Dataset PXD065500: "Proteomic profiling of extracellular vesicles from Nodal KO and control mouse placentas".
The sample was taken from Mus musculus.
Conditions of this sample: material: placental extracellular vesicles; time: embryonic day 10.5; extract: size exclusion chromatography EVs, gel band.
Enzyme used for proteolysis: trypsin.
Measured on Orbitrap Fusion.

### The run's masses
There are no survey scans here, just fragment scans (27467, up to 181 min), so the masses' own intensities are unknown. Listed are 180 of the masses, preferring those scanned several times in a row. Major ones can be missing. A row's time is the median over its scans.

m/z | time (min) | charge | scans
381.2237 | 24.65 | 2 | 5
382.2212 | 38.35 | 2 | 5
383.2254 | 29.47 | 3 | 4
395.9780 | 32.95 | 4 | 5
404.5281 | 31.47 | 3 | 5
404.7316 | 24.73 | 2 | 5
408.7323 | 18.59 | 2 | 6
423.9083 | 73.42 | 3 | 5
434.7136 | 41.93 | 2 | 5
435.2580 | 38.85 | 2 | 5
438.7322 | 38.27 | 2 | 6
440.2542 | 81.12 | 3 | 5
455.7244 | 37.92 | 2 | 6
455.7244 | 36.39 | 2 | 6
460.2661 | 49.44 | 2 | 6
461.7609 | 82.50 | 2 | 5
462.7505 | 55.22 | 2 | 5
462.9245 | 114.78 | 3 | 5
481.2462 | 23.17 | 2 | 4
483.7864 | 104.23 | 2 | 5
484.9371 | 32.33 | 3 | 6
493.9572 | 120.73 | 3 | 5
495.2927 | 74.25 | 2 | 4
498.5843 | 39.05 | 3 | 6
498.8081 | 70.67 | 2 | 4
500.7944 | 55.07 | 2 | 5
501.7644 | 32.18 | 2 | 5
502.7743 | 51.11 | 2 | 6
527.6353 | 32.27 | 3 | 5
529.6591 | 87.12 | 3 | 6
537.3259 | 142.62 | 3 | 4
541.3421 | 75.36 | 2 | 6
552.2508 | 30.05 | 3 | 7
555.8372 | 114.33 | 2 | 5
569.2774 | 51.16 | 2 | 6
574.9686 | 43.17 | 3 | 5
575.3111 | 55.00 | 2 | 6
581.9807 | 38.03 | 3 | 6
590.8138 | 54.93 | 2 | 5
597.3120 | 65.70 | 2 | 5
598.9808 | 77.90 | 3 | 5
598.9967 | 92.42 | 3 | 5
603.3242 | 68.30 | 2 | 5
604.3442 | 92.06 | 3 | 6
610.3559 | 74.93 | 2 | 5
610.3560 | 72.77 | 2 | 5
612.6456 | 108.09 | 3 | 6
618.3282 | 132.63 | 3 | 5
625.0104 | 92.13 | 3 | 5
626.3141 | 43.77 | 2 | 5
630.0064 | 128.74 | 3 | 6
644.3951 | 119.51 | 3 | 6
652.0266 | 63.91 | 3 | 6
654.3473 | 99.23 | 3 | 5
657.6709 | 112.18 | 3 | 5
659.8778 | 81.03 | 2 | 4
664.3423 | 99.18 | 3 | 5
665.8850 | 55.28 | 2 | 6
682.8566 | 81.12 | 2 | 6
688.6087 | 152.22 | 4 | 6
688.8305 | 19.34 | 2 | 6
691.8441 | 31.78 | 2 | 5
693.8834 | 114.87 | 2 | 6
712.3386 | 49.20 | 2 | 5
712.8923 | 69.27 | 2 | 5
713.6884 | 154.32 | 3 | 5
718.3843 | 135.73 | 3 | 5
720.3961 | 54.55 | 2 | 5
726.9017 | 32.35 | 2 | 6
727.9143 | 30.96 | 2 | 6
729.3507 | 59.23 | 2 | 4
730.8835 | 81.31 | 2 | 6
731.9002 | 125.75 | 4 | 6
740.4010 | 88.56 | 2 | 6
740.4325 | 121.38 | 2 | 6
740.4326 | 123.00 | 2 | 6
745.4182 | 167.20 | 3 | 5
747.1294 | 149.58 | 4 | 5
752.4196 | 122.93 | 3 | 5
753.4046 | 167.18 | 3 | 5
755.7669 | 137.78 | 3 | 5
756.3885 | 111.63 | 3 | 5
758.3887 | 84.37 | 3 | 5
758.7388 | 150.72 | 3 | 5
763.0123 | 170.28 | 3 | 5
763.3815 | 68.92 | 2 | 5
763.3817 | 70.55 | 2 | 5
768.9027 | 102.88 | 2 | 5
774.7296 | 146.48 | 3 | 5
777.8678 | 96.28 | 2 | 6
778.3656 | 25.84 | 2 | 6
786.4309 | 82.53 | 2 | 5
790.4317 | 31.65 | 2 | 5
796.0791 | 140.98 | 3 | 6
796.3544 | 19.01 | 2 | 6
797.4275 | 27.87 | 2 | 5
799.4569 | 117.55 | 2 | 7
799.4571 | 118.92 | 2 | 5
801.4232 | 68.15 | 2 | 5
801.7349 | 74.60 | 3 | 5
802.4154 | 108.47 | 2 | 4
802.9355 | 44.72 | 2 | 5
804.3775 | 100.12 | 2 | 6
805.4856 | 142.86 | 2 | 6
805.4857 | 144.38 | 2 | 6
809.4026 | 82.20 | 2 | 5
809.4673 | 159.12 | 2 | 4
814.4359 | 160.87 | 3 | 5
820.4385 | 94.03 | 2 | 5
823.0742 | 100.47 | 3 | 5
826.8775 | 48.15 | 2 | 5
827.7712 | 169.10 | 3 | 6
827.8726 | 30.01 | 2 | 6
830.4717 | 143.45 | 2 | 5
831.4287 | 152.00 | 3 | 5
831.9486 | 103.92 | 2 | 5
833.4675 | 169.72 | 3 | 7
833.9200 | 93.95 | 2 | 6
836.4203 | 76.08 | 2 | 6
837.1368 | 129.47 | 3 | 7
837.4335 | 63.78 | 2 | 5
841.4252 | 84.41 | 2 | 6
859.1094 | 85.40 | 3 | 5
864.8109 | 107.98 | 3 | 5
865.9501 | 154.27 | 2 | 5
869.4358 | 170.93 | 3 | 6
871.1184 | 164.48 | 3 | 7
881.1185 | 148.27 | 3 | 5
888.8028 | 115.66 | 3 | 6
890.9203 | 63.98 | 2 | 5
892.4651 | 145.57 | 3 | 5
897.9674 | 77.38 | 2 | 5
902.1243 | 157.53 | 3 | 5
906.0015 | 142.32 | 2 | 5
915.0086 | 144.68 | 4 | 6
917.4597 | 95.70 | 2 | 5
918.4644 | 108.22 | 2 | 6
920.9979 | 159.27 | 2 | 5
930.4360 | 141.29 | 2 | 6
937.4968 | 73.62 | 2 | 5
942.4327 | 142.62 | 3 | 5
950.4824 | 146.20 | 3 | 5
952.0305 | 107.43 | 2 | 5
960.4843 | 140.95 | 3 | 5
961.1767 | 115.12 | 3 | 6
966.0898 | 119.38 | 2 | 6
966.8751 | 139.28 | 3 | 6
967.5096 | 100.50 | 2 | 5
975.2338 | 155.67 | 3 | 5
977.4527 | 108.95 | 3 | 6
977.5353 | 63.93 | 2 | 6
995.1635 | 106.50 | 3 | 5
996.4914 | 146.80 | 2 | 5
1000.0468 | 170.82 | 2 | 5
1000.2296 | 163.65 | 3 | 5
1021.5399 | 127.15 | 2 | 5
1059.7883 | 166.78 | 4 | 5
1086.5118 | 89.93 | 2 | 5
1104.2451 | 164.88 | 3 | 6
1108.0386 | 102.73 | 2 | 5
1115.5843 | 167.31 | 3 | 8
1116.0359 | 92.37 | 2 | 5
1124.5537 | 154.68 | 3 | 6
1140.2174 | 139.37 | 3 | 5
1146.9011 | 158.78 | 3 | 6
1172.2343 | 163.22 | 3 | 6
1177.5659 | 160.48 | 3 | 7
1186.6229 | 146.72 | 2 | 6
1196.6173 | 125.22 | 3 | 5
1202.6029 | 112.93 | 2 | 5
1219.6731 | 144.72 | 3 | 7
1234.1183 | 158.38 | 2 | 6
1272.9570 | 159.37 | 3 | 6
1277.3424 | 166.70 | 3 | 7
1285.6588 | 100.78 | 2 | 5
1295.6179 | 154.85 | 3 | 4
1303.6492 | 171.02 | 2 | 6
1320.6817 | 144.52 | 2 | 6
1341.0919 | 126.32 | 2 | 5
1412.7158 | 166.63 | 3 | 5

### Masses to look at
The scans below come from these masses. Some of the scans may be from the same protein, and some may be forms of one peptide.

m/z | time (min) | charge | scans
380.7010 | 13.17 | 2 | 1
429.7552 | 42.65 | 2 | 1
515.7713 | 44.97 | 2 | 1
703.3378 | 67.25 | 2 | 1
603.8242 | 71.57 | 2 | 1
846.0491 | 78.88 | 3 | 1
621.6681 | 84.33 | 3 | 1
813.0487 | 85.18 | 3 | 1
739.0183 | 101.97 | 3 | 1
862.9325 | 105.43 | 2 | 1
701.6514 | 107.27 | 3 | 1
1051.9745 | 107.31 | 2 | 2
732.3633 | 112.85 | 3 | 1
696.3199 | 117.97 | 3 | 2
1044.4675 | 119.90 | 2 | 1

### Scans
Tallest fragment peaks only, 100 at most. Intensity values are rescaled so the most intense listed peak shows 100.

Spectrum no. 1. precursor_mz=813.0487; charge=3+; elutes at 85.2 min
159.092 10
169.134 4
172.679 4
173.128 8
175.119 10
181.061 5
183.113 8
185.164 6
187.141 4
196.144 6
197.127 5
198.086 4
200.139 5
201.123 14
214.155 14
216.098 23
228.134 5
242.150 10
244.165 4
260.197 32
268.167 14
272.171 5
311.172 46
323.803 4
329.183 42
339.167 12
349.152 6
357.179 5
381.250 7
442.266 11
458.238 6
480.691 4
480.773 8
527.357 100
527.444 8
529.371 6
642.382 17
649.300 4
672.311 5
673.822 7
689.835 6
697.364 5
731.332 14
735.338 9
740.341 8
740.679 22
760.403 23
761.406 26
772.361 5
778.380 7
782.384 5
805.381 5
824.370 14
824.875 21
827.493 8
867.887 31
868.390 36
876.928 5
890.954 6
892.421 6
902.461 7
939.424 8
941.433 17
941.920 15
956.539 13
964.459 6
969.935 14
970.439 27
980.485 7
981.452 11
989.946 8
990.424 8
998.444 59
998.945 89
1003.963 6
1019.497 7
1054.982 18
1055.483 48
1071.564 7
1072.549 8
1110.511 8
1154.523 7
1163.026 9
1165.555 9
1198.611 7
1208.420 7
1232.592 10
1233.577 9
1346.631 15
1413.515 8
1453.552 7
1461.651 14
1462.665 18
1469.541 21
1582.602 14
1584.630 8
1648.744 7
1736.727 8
Match: LSQLGGFSWDNC[+58.0055]DEGKDPAVIK [0.90]
Protein: Ganglioside GM2 activator (Gm2a, Q60648)
Ion assignments: {"y5": 527.36, "y18^2+ iso1": 998.95, "y18^2+": 998.44, "b3-H2O": 311.17, "b3": 329.18, "y15^2+ iso1": 868.39, "y2": 260.20, "y15^2+": 867.89, "y17^2+ iso1": 970.44, "internal SQ": 216.10, "y14^2+ iso1": 824.88, "y19^2+": 1054.98, "y13 iso1": 1462.67, "y16^2+": 941.43, "y6": 642.38, "y16^2+ iso1": 941.92, "y12": 1346.63, "y13^2+": 731.33, "y17^2+": 969.94, "y14^2+": 824.37, "internal QL-CO": 214.16, "y13": 1461.65, "b2": 201.12, "internal PAV": 268.17, "y9": 956.54, "b4": 442.27, "y11": 1232.59, "internal QL": 242.15, "W immonium": 159.09, "y11 iso1": 1233.58, "y20-NH3^2+": 1110.51, "a2": 173.13, "y8": 827.49, "b2-H2O": 183.11, "y12^2+": 673.82, "y10": 1071.56, "internal PAVI": 381.25, "internal GGFS": 349.15, "internal LGG": 228.13, "internal SQ-H2O": 198.09}

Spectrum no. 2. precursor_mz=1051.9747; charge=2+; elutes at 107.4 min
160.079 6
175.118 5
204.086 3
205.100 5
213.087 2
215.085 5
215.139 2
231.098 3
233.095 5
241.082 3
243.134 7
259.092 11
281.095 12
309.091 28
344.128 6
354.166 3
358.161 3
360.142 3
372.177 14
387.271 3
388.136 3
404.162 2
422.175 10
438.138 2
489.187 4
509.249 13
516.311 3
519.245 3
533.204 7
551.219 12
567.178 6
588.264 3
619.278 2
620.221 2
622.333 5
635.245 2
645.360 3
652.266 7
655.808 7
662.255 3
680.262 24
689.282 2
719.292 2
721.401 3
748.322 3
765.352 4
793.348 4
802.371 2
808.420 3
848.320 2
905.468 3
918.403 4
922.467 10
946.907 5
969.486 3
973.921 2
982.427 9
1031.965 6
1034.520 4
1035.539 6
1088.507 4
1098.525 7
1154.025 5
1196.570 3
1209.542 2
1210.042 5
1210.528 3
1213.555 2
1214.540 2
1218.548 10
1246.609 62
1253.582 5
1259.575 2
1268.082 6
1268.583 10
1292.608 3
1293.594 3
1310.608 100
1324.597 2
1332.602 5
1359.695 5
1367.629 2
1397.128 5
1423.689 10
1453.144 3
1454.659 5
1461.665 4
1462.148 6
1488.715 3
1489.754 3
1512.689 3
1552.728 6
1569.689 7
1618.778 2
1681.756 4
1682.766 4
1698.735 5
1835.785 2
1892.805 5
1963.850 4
Match: C[+58.0055]FIEEIPDETM[+15.9949]VIGNYR [0.90]
Protein: Transmembrane emp24 domain-containing protein 9 (Tmed9, Q99KF1) (or a close relative)
Ion assignments: {"y11": 1310.61, "y11-CH4SO": 1246.61, "b2": 309.09, "b5": 680.26, "internal IEE": 372.18, "y4": 509.25, "a2": 281.10, "b4": 551.22, "internal EE": 259.09, "y12": 1423.69, "b3": 422.18, "b4-H2O": 533.20, "internal IE": 243.13, "y9": 1098.53, "a5": 652.27, "y11^2+": 655.81, "y13": 1552.73, "y12-CH4SO": 1359.70, "y5": 622.33, "y1": 175.12, "b6": 793.35, "a6": 765.35, "y9-CH4SO": 1034.52, "internal EE-H2O": 241.08, "y8": 969.49, "y11-H2O iso1": 1293.59, "internal IEE-H2O": 354.17, "internal ET": 231.10, "y11-H2O": 1292.61, "internal FIEE": 519.25, "b5-H2O": 662.26, "y6": 721.40, "internal PDETM[+15.9949]V": 689.28, "internal PD": 213.09, "b3-H2O": 404.16, "y10": 1213.56, "y10 iso1": 1214.54, "internal IE-CO": 215.14}

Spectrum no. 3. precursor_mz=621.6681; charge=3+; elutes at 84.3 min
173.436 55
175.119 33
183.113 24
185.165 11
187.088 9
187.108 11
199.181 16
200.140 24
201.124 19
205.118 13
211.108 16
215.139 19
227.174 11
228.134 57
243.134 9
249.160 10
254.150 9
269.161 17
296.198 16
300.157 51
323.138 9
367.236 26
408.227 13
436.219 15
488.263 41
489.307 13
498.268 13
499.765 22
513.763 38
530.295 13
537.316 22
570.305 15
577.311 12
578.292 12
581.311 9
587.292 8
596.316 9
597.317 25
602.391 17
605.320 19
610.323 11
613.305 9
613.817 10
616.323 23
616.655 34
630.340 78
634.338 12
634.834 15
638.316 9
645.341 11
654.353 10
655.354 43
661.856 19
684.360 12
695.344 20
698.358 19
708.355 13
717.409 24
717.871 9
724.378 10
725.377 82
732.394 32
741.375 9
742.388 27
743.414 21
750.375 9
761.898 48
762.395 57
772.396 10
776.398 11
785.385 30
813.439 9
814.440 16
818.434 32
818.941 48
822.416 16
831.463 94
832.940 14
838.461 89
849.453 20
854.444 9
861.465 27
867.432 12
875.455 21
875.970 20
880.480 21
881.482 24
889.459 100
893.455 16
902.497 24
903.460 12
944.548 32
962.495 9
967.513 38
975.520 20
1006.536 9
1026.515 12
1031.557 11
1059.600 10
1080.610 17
Match: LNLAENQLSHLPAWTR [0.99]
Protein: Transforming growth factor beta activator LRRC32 (Lrrc32, G3XA59)
Ion assignments: {"y5": 630.34, "b2": 228.13, "y13^2+ iso1": 762.40, "y14^2+ iso1": 818.94, "y13^2+": 761.90, "b6": 655.35, "y8": 967.51, "y1": 175.12, "y14^2+": 818.43, "y7 iso1": 881.48, "a2": 200.14, "y15^2+": 875.46, "y7": 880.48, "y6": 743.41, "y15^2+ iso1": 875.97, "y11^2+": 661.86, "y9": 1080.61, "b2-NH3": 211.11, "y5-NH3": 613.31, "y10-NH3^2+": 596.32, "b6-NH3": 638.32, "y12-NH3^2+": 717.87}
Likely co-fragmented peptide: RAQLADSFHLQQFFR (3+), giving y4 597.32, y5 725.38, b7 742.39, y6 838.46, b8 889.46, y7 975.52, b9 1026.52

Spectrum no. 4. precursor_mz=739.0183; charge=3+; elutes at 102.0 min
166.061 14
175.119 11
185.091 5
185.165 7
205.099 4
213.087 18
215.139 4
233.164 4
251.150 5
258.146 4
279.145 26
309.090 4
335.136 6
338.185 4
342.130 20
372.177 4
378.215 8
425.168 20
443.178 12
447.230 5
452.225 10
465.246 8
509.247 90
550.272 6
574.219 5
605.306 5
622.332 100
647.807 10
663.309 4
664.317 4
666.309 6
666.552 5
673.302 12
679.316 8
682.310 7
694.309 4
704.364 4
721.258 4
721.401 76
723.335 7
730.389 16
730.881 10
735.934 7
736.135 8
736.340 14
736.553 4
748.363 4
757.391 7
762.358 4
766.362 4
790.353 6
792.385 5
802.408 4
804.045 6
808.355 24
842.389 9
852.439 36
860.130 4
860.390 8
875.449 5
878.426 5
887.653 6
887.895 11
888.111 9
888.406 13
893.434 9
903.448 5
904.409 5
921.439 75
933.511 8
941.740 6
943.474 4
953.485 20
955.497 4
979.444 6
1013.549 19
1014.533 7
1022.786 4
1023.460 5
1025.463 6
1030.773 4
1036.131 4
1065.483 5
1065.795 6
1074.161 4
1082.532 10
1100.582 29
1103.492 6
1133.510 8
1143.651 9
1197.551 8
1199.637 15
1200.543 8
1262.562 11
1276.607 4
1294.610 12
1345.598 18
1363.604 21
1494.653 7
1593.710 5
Against scan 2, the neutral mass is about 112.10 Da heavier. Shared peaks include scan 2's y1, y4, y5 and y6.
Match: KC[+58.0055]FIEEIPDETMVIGNYR [0.90]
Protein: Transmembrane emp24 domain-containing protein 9 (Tmed9, Q99KF1)
Ion assignments: {"y5": 622.33, "y4": 509.25, "y6": 721.40, "b7": 921.44, "y7": 852.44, "b6": 808.36, "b11": 1363.60, "y8": 953.49, "internal PDE": 342.13, "b11-H2O": 1345.60, "internal PD": 213.09, "internal PDET": 443.18, "y11": 1294.61, "b11-H2O^2+": 673.30, "b10": 1262.56, "y1": 175.12, "y9": 1082.53, "y3": 452.23, "y11^2+": 647.81, "a7": 893.43, "b5": 679.32, "y10": 1197.55, "b9": 1133.51, "b11^2+": 682.31, "b12": 1494.65, "b6-H2O": 790.35, "b4": 550.27, "internal GNY": 335.14, "b13": 1593.71, "internal PDETM": 574.22, "internal PD-CO": 185.09, "b7-NH3": 904.41, "y5-NH3": 605.31, "internal IEE": 372.18, "y11-H2O": 1276.61, "y2": 338.19, "internal C[+58.0055]F": 309.09}

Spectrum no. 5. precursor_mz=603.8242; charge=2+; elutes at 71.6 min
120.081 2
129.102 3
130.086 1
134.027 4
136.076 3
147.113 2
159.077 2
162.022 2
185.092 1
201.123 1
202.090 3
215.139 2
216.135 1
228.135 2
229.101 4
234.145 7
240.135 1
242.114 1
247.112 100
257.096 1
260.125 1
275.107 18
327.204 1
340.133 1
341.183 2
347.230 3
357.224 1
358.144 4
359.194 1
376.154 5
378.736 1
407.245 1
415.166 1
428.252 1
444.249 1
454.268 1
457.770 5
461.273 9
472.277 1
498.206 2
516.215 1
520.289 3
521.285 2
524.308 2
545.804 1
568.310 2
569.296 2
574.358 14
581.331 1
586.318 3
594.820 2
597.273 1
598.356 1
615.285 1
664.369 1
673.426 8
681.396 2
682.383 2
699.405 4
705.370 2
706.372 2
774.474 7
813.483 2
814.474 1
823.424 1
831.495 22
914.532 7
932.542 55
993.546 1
Match: C[+58.0055]ITGTVLNISK [0.90]
Protein: Ribosomal L1 domain-containing protein 1 (Rsl1d1, Q8BVY0)
Ion assignments: {"a2": 247.11, "y9": 932.54, "y8": 831.50, "b2": 275.11, "y5": 574.36, "y4": 461.27, "y6": 673.43, "y7": 774.47, "y2": 234.15, "y9-H2O": 914.53, "b3": 376.15, "y9-H2O^2+": 457.77, "b3-H2O": 358.14, "a1": 134.03, "y1-H2O": 129.10, "y3": 347.23, "y8-H2O": 813.48, "y1": 147.11, "internal LN": 228.14, "prec-H2O^2+": 594.82, "internal IT": 215.14, "internal TG": 159.08, "internal VLN": 327.20, "b6-H2O": 615.29, "b5-H2O": 516.22, "y8-H2O^2+": 407.25, "y4-NH3": 444.25, "internal TGTV": 359.19, "y8-NH3": 814.47, "internal TVLN": 428.25, "internal TGT-H2O": 242.11, "internal TGT": 260.13, "internal TV": 201.12, "y7-H2O^2+": 378.74, "y1-NH3": 130.09, "b4-H2O": 415.17, "y2-H2O": 216.14, "b2-H2O": 257.10}

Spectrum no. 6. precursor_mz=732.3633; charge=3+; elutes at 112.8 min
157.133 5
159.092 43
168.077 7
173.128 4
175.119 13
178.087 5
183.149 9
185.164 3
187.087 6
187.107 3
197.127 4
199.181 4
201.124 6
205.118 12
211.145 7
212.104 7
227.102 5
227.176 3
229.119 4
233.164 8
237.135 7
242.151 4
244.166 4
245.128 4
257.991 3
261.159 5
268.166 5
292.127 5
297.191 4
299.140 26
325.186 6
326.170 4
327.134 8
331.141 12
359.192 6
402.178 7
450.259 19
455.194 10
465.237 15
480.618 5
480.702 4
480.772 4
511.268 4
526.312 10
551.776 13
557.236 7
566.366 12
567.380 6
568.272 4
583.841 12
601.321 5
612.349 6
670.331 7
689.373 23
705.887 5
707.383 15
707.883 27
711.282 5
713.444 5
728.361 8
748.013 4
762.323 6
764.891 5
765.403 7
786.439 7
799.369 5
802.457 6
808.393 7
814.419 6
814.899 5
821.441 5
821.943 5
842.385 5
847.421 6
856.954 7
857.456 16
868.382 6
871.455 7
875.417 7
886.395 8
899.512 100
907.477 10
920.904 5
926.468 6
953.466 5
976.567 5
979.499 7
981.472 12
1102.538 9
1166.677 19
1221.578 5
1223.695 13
Match: YYQLGC[+58.0055]WGPGLPLYTLHR [0.90]
Protein: Dipeptidyl peptidase 4 (Dpp4, P28843)
Ion assignments: {"y7": 899.51, "W immonium": 159.09, "a2": 299.14, "y5": 689.37, "y7^2+": 450.26, "y10": 1166.68, "y1": 175.12, "y11": 1223.70, "y10^2+": 583.84, "b3": 455.19, "y4": 526.31, "b2": 327.13, "internal GPG": 212.10, "y16-NH3^2+": 926.47, "y6": 802.46, "y14^2+": 814.42, "internal GPGL": 325.19, "y11^2+": 612.35, "internal PGL": 268.17, "b4": 568.27}

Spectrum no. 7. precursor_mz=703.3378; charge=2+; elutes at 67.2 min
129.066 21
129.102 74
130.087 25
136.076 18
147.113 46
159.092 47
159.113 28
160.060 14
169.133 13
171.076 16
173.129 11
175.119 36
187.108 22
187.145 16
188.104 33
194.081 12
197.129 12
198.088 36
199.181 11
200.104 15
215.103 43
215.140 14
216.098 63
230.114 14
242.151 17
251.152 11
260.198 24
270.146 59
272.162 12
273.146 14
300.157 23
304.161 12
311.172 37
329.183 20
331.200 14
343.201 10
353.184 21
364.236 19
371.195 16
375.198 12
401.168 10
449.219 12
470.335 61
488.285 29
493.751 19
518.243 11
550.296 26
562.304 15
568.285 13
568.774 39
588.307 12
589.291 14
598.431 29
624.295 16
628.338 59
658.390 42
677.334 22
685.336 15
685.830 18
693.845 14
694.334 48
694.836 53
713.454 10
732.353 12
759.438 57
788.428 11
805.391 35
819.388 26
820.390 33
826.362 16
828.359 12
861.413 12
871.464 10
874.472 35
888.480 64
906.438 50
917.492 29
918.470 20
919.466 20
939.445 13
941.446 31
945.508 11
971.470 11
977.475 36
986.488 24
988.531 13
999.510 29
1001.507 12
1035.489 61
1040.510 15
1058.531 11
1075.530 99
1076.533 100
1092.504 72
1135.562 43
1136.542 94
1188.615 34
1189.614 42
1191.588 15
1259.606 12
Match: VDVDATQDLIC[+58.0055]R [0.90]
Protein: Transforming growth factor beta activator LRRC32 (Lrrc32, G3XA59)
Ion assignments: {"y9": 1092.50, "prec-H2O^2+ iso1": 694.84, "y7": 906.44, "prec-H2O^2+": 694.33, "b2": 215.10, "y1": 175.12, "y8": 977.48, "y6": 805.39, "y5": 677.33, "a2": 187.11, "b8-H2O": 826.36, "y4": 562.30, "b9-H2O": 939.45, "y3": 449.22}

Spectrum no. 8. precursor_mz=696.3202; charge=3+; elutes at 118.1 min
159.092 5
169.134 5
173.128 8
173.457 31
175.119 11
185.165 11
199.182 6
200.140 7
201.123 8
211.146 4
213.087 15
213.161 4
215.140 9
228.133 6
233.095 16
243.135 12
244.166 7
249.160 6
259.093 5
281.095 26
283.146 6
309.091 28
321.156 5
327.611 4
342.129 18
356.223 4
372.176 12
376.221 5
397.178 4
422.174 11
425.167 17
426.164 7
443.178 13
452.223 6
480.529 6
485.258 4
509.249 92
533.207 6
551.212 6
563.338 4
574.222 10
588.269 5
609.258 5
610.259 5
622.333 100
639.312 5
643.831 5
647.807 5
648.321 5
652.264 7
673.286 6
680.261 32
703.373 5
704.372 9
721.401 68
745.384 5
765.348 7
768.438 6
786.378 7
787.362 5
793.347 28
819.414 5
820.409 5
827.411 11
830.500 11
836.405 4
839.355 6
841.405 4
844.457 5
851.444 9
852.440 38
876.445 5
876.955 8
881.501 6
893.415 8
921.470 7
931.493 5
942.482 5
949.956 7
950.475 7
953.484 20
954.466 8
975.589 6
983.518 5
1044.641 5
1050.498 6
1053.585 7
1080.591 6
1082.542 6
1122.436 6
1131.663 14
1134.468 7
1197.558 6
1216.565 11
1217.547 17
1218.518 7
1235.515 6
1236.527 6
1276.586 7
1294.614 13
Against scan 2, the neutral mass is about 16.00 Da lighter. The peaks in common include scan 2's b3, b4, b5, b6, y1, y4, y5 and y6. Shifted by that mass, divided by the ion's charge: that scan's y8 to 953.48, y9 to 1082.54, y10 to 1197.56, y11 to 1294.61, y11^2+ to 647.81.
Match: C[+58.0055]FIEEIPDETMVIGNYR [0.90]
Protein: Transmembrane emp24 domain-containing protein 9 (Tmed9, Q99KF1) (or a close relative)
Ion assignments: {"y5": 622.33, "y4": 509.25, "y6": 721.40, "y7": 852.44, "b5": 680.26, "b2": 309.09, "b6": 793.35, "a2": 281.10, "y8": 953.48, "internal PDE": 342.13, "internal TM": 233.10, "internal PD": 213.09, "y11": 1294.61, "internal PDET": 443.18, "internal IEE": 372.18, "internal IE": 243.14, "y1": 175.12, "b3": 422.17, "internal VI-CO": 185.17, "internal PDETM": 574.22, "internal IE-CO": 215.14, "y16-H2O^2+": 954.47, "a5": 652.26, "b9": 1134.47, "a6": 765.35, "b10 iso1": 1236.53, "internal PDETMV": 673.29, "b10": 1235.52, "b4": 551.21, "y3": 452.22, "y9": 1082.54, "y10": 1197.56, "b4-H2O": 533.21, "internal EE": 259.09, "y11^2+": 647.81, "y2-NH3": 321.16, "internal IP": 211.15, "internal IEEI": 485.26, "internal VI": 213.16}

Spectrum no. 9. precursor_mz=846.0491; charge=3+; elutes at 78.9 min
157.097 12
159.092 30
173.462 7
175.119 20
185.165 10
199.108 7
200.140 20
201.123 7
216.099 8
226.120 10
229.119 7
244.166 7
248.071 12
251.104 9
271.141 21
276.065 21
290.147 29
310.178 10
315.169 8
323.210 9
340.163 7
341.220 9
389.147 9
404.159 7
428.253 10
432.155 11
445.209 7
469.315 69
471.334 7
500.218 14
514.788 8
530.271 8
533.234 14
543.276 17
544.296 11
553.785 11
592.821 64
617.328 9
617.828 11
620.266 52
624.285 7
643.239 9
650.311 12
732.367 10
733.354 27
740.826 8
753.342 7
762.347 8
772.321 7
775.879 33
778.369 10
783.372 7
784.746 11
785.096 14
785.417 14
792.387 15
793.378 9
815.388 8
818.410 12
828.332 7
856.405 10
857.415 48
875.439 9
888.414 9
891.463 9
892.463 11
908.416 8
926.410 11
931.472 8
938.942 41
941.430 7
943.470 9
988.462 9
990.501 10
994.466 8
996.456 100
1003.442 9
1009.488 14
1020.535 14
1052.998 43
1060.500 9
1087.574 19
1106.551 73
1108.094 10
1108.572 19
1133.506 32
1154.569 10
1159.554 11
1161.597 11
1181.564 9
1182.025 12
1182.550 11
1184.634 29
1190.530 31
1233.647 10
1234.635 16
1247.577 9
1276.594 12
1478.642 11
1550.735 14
Match: GVNC[+58.0055]IDYYSGGDKPYLISGADDR [0.90]
Protein: Coatomer subunit beta' (Copb2, O55029)
Ion assignments: {"y18^2+": 996.46, "y10": 1106.55, "y6": 620.27, "y16^2+": 857.42, "y19^2+": 1053.00, "y17^2+": 938.94, "y15^2+": 775.88, "y20^2+": 1133.51, "y21^2+": 1190.53, "y2": 290.15, "y7": 733.35, "b3": 271.14, "internal NC[+58.0055]": 276.07, "y1": 175.12, "y11": 1234.64, "y5": 533.23, "y9": 1009.49, "y15": 1550.74, "internal NC[+58.0055]-CO": 248.07, "y21-NH3^2+": 1182.03, "b2": 157.10, "b4": 432.16, "y11^2+": 617.83, "y10^2+": 553.79, "y14^2+": 732.37, "internal NC[+58.0055]I": 389.15, "b6-NH3": 643.24, "internal YS": 251.10, "internal SGA": 216.10, "internal IS": 201.12, "internal ID": 229.12, "a4": 404.16}

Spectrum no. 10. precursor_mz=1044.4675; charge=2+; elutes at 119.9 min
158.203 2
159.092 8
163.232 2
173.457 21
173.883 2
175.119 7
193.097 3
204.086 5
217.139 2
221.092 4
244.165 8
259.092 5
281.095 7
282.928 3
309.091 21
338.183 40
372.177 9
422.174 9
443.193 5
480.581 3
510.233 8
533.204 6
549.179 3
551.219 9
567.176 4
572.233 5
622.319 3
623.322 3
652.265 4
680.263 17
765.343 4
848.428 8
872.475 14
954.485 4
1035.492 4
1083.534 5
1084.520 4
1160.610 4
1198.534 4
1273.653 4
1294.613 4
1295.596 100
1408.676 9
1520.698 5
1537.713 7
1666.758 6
Against scan 8, this peptide measures about 0.98 Da heavier. The peaks in common include that scan's b2, b3, b4, b5 and y1. Shifted by that mass: that scan's y4 to 510.23, y5 to 623.32, y8 to 954.49, y9 to 1083.53, y10 to 1198.53.
Match: C[+58.0055]FIEEIPDETMVIGN[+0.9840]YR [0.90]
Protein: Transmembrane emp24 domain-containing protein 9 (Tmed9, Q99KF1) (or a close relative)
Ion assignments: {"y11": 1295.60, "y2": 338.18, "b2": 309.09, "b5": 680.26, "b4": 551.22, "internal IEE": 372.18, "b3": 422.17, "y12": 1408.68, "y4": 510.23, "y13": 1537.71, "a2": 281.10, "y1": 175.12, "y14": 1666.76, "b4-H2O": 533.20, "internal EE": 259.09, "y13-NH3": 1520.70, "y9": 1083.53, "a5": 652.27, "y9 iso1": 1084.52, "y10": 1198.53, "y8": 954.49, "y5": 623.32}

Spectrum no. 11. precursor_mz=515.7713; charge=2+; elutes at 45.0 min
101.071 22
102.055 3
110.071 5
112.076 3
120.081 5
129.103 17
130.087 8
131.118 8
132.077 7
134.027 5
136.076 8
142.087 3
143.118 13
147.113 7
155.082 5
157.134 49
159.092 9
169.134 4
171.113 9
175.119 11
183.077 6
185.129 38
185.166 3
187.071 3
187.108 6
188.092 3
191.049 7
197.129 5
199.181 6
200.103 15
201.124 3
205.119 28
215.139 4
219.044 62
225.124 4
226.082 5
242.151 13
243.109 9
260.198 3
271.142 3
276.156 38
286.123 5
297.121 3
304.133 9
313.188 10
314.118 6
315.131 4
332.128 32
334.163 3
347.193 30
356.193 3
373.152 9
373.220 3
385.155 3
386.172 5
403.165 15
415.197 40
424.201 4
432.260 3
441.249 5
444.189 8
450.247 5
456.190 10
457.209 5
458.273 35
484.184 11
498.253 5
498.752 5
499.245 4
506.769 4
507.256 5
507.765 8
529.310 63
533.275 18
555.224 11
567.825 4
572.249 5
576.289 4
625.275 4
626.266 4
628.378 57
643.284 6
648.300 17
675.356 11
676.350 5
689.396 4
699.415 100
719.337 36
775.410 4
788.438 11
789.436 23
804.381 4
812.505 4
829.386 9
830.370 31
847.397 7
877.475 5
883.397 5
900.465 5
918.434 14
Match: C[+58.0055]GIAVAPVSR [0.90]
Protein: Dipeptidyl peptidase 4 (Dpp4, P28843)
Ion assignments: {"y7": 699.42, "y5": 529.31, "b2": 219.04, "y6": 628.38, "y4": 458.27, "b3": 332.13, "b4": 403.17, "internal GIA": 242.15, "y1": 175.12, "a3": 304.13, "a2": 191.05, "b3-H2O": 314.12, "y4-NH3": 441.25, "prec-NH3^2+": 507.26, "a1": 134.03, "prec-H2O^2+": 506.77, "y8": 812.51, "b4-H2O": 385.16}

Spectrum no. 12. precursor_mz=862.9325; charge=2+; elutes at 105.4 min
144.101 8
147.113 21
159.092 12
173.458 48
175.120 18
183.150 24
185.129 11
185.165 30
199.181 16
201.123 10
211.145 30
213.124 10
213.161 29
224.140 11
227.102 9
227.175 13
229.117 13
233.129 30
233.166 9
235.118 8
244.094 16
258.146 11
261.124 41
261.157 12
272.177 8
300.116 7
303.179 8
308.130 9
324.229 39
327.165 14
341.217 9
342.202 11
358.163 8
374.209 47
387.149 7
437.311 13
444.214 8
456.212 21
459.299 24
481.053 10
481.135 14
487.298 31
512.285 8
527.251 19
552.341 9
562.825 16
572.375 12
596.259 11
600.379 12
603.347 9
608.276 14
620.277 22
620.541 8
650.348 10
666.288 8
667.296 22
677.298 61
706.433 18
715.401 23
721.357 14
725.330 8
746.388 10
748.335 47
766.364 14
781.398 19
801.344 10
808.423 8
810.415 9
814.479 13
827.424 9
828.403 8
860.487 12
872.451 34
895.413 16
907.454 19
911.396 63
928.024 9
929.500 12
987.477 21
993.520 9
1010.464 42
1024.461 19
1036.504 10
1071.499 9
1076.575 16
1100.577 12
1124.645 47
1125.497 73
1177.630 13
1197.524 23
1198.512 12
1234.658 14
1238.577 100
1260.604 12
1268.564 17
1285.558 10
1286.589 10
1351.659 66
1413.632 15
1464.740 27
Match: YPLLLDVYAGPC[+58.0055]SQK [0.90]
Protein: Dipeptidyl peptidase 4 (Dpp4, P28843)
Ion assignments: {"y11": 1238.58, "y10": 1125.50, "y12": 1351.66, "y8": 911.40, "y6": 677.30, "y7": 748.34, "b3": 374.21, "y9": 1010.46, "b2": 261.12, "internal PLL": 324.23, "b4": 487.30, "a2": 233.13, "internal PL": 211.15, "y13": 1464.74, "internal PL-CO": 183.15, "a4": 459.30, "b6": 715.40, "y5": 620.28, "y8^2+": 456.21, "y1": 147.11, "y14^2+": 781.40, "internal LL-CO": 199.18, "internal LL": 227.18, "internal PLLL": 437.31, "b7": 814.48, "internal LD": 229.12, "a5": 572.38, "b5": 600.38, "y2-NH3": 258.15, "internal LLD": 342.20, "internal LD-CO": 201.12, "internal PLLLD": 552.34}

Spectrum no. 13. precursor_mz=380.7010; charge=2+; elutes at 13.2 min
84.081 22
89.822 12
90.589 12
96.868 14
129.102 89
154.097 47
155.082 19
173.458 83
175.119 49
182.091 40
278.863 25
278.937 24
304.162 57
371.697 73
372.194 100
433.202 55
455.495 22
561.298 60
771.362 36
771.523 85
Match: AGAEKER [0.98]
Protein: Hepatoma-derived growth factor-related protein 2 (Hdgfl2, Q3UMU9)
Ion assignments: {"prec-NH3^2+": 372.19, "prec-H2O^2+": 371.70, "y4": 561.30, "y2": 304.16, "y1": 175.12, "b3-H2O": 182.09, "K-NH3 immonium": 84.08}

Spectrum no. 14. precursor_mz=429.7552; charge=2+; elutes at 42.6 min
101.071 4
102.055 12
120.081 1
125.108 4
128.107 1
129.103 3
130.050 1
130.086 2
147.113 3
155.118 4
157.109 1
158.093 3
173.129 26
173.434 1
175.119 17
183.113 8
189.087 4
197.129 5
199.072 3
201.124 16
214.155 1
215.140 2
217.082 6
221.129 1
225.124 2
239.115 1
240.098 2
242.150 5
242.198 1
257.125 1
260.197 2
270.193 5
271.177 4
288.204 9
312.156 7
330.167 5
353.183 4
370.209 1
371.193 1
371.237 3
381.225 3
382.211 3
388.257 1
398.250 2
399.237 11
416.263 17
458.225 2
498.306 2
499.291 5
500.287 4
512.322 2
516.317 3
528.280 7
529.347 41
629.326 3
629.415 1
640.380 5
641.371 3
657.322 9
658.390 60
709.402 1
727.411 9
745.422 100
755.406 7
Match: LSELQLR [0.98]
Protein: Transmembrane emp24 domain-containing protein 9 (Tmed9, Q99KF1)
Ion assignments: {"y6": 745.42, "y5": 658.39, "y4": 529.35, "a2": 173.13, "y3": 416.26, "y1": 175.12, "b2": 201.12, "E immonium": 102.06, "y3-NH3": 399.24, "y6-H2O": 727.41, "y2": 288.20, "b2-H2O": 183.11, "b3-H2O": 312.16, "internal SE": 217.08, "y5-H2O": 640.38, "internal LQ": 242.15, "y2-H2O": 270.19, "b3": 330.17, "internal ELQ-H2O": 353.18, "y2-NH3": 271.18, "Q immonium": 101.07, "internal SE-CO": 189.09, "internal SE-H2O": 199.07, "y1-NH3": 158.09, "internal SELQ": 458.23, "y4-NH3": 512.32, "y3-H2O": 398.25, "internal ELQ": 371.19, "internal LQ-CO": 214.16, "y1-H2O": 157.11}

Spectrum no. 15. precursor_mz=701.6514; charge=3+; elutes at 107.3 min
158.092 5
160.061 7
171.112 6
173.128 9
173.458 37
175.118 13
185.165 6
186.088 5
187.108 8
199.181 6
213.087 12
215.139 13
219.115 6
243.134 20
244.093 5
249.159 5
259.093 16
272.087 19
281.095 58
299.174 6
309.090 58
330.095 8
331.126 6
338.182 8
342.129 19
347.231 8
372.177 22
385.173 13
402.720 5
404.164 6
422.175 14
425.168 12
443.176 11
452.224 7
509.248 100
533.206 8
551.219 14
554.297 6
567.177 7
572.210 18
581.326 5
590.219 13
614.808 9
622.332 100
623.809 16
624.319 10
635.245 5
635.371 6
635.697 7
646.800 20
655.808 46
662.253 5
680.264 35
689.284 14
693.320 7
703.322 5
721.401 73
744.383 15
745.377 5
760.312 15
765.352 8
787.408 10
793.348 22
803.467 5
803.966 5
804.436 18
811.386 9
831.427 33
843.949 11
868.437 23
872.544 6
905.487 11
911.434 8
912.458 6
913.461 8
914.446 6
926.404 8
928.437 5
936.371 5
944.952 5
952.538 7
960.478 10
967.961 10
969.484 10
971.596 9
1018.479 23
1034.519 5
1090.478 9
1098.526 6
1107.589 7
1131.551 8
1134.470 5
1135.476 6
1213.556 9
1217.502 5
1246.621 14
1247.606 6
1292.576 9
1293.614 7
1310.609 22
Same neutral mass as scan 2, in a different charge state and at about the same time. Shared peaks include scan 2's y4, y5, y6, y8, y9, y10, y11 and y11^2+.
Match: C[+58.0055]FIEEIPDETM[+15.9949]VIGNYR [0.90]
Protein: Transmembrane emp24 domain-containing protein 9 (Tmed9, Q99KF1) (or a close relative)
Ion assignments: {"y4": 509.25, "y5": 622.33, "y6": 721.40, "a2": 281.10, "b2": 309.09, "y11^2+": 655.81, "b5": 680.26, "y7": 868.44, "internal IEE": 372.18, "b6": 793.35, "y11": 1310.61, "y11-H2O^2+": 646.80, "internal IE": 243.13, "internal PDE": 342.13, "y7-CH4SO": 804.44, "y11-CH4SO^2+": 623.81, "internal EE": 259.09, "b4": 551.22, "b3": 422.18, "internal PDETM[+15.9949]V": 689.28, "y11-CH4SO": 1246.62, "y1": 175.12, "internal IE-CO": 215.14, "internal PDETM[+15.9949]": 590.22, "internal PD": 213.09, "internal PDET": 443.18, "y8-CH4SO": 905.49, "y8": 969.48, "y11-CH4SO^2+ iso1": 624.32, "y10": 1213.56, "a6": 765.35, "b4-H2O": 533.21, "y2": 338.18, "y3": 452.22, "y9": 1098.53, "y11-CH4SO iso1": 1247.61, "b3-H2O": 404.16, "internal IG": 171.11, "b9 iso1": 1135.48, "y1-NH3": 158.09, "y9-CH4SO": 1034.52, "b5-H2O": 662.25, "b10-H2O": 1217.50, "b9": 1134.47}

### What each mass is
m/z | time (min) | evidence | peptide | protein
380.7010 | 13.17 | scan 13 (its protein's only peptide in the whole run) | AGAEKER | Hdgfl2 (rests on one peptide)
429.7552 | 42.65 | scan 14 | LSELQLR | Tmed9
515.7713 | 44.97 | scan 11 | C[+58.0055]GIAVAPVSR | Dpp4
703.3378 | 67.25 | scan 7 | VDVDATQDLIC[+58.0055]R | Lrrc32
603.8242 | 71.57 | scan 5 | C[+58.0055]ITGTVLNISK | Rsl1d1
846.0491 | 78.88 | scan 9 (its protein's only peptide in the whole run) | GVNC[+58.0055]IDYYSGGDKPYLISGADDR | Copb2 (rests on one peptide)
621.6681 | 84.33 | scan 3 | LNLAENQLSHLPAWTR | Lrrc32
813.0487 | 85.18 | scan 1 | LSQLGGFSWDNC[+58.0055]DEGKDPAVIK | Gm2a
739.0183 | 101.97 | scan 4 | KC[+58.0055]FIEEIPDETMVIGNYR | Tmed9
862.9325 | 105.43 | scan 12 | YPLLLDVYAGPC[+58.0055]SQK | Dpp4
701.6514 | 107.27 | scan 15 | C[+58.0055]FIEEIPDETM[+15.9949]VIGNYR | Tmed9 (or a close relative)
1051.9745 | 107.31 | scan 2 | C[+58.0055]FIEEIPDETM[+15.9949]VIGNYR | Tmed9 (or a close relative)
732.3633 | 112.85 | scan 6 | YYQLGC[+58.0055]WGPGLPLYTLHR | Dpp4
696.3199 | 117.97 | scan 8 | C[+58.0055]FIEEIPDETMVIGNYR | Tmed9 (or a close relative)
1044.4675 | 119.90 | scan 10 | C[+58.0055]FIEEIPDETMVIGN[+0.9840]YR | Tmed9 (or a close relative)

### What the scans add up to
- Scans 2, 4, 8, 10, 14 and 15: 3 peptides of Transmembrane emp24 domain-containing protein 9 (Tmed9, Q99KF1). These scans cover residues 48-65 and 161-167 of its 235 residues. 1 of the peptides could also come from a close relative.
- Scans 3 and 7: 2 peptides of Transforming growth factor beta activator LRRC32 (Lrrc32, G3XA59). These scans cover residues 520-535 and 591-602 of its 663 residues.
- Scans 6, 11 and 12: 3 peptides of Dipeptidyl peptidase 4 (Dpp4, P28843). These scans cover residues 461-478, 534-548 and 643-652 of its 760 residues.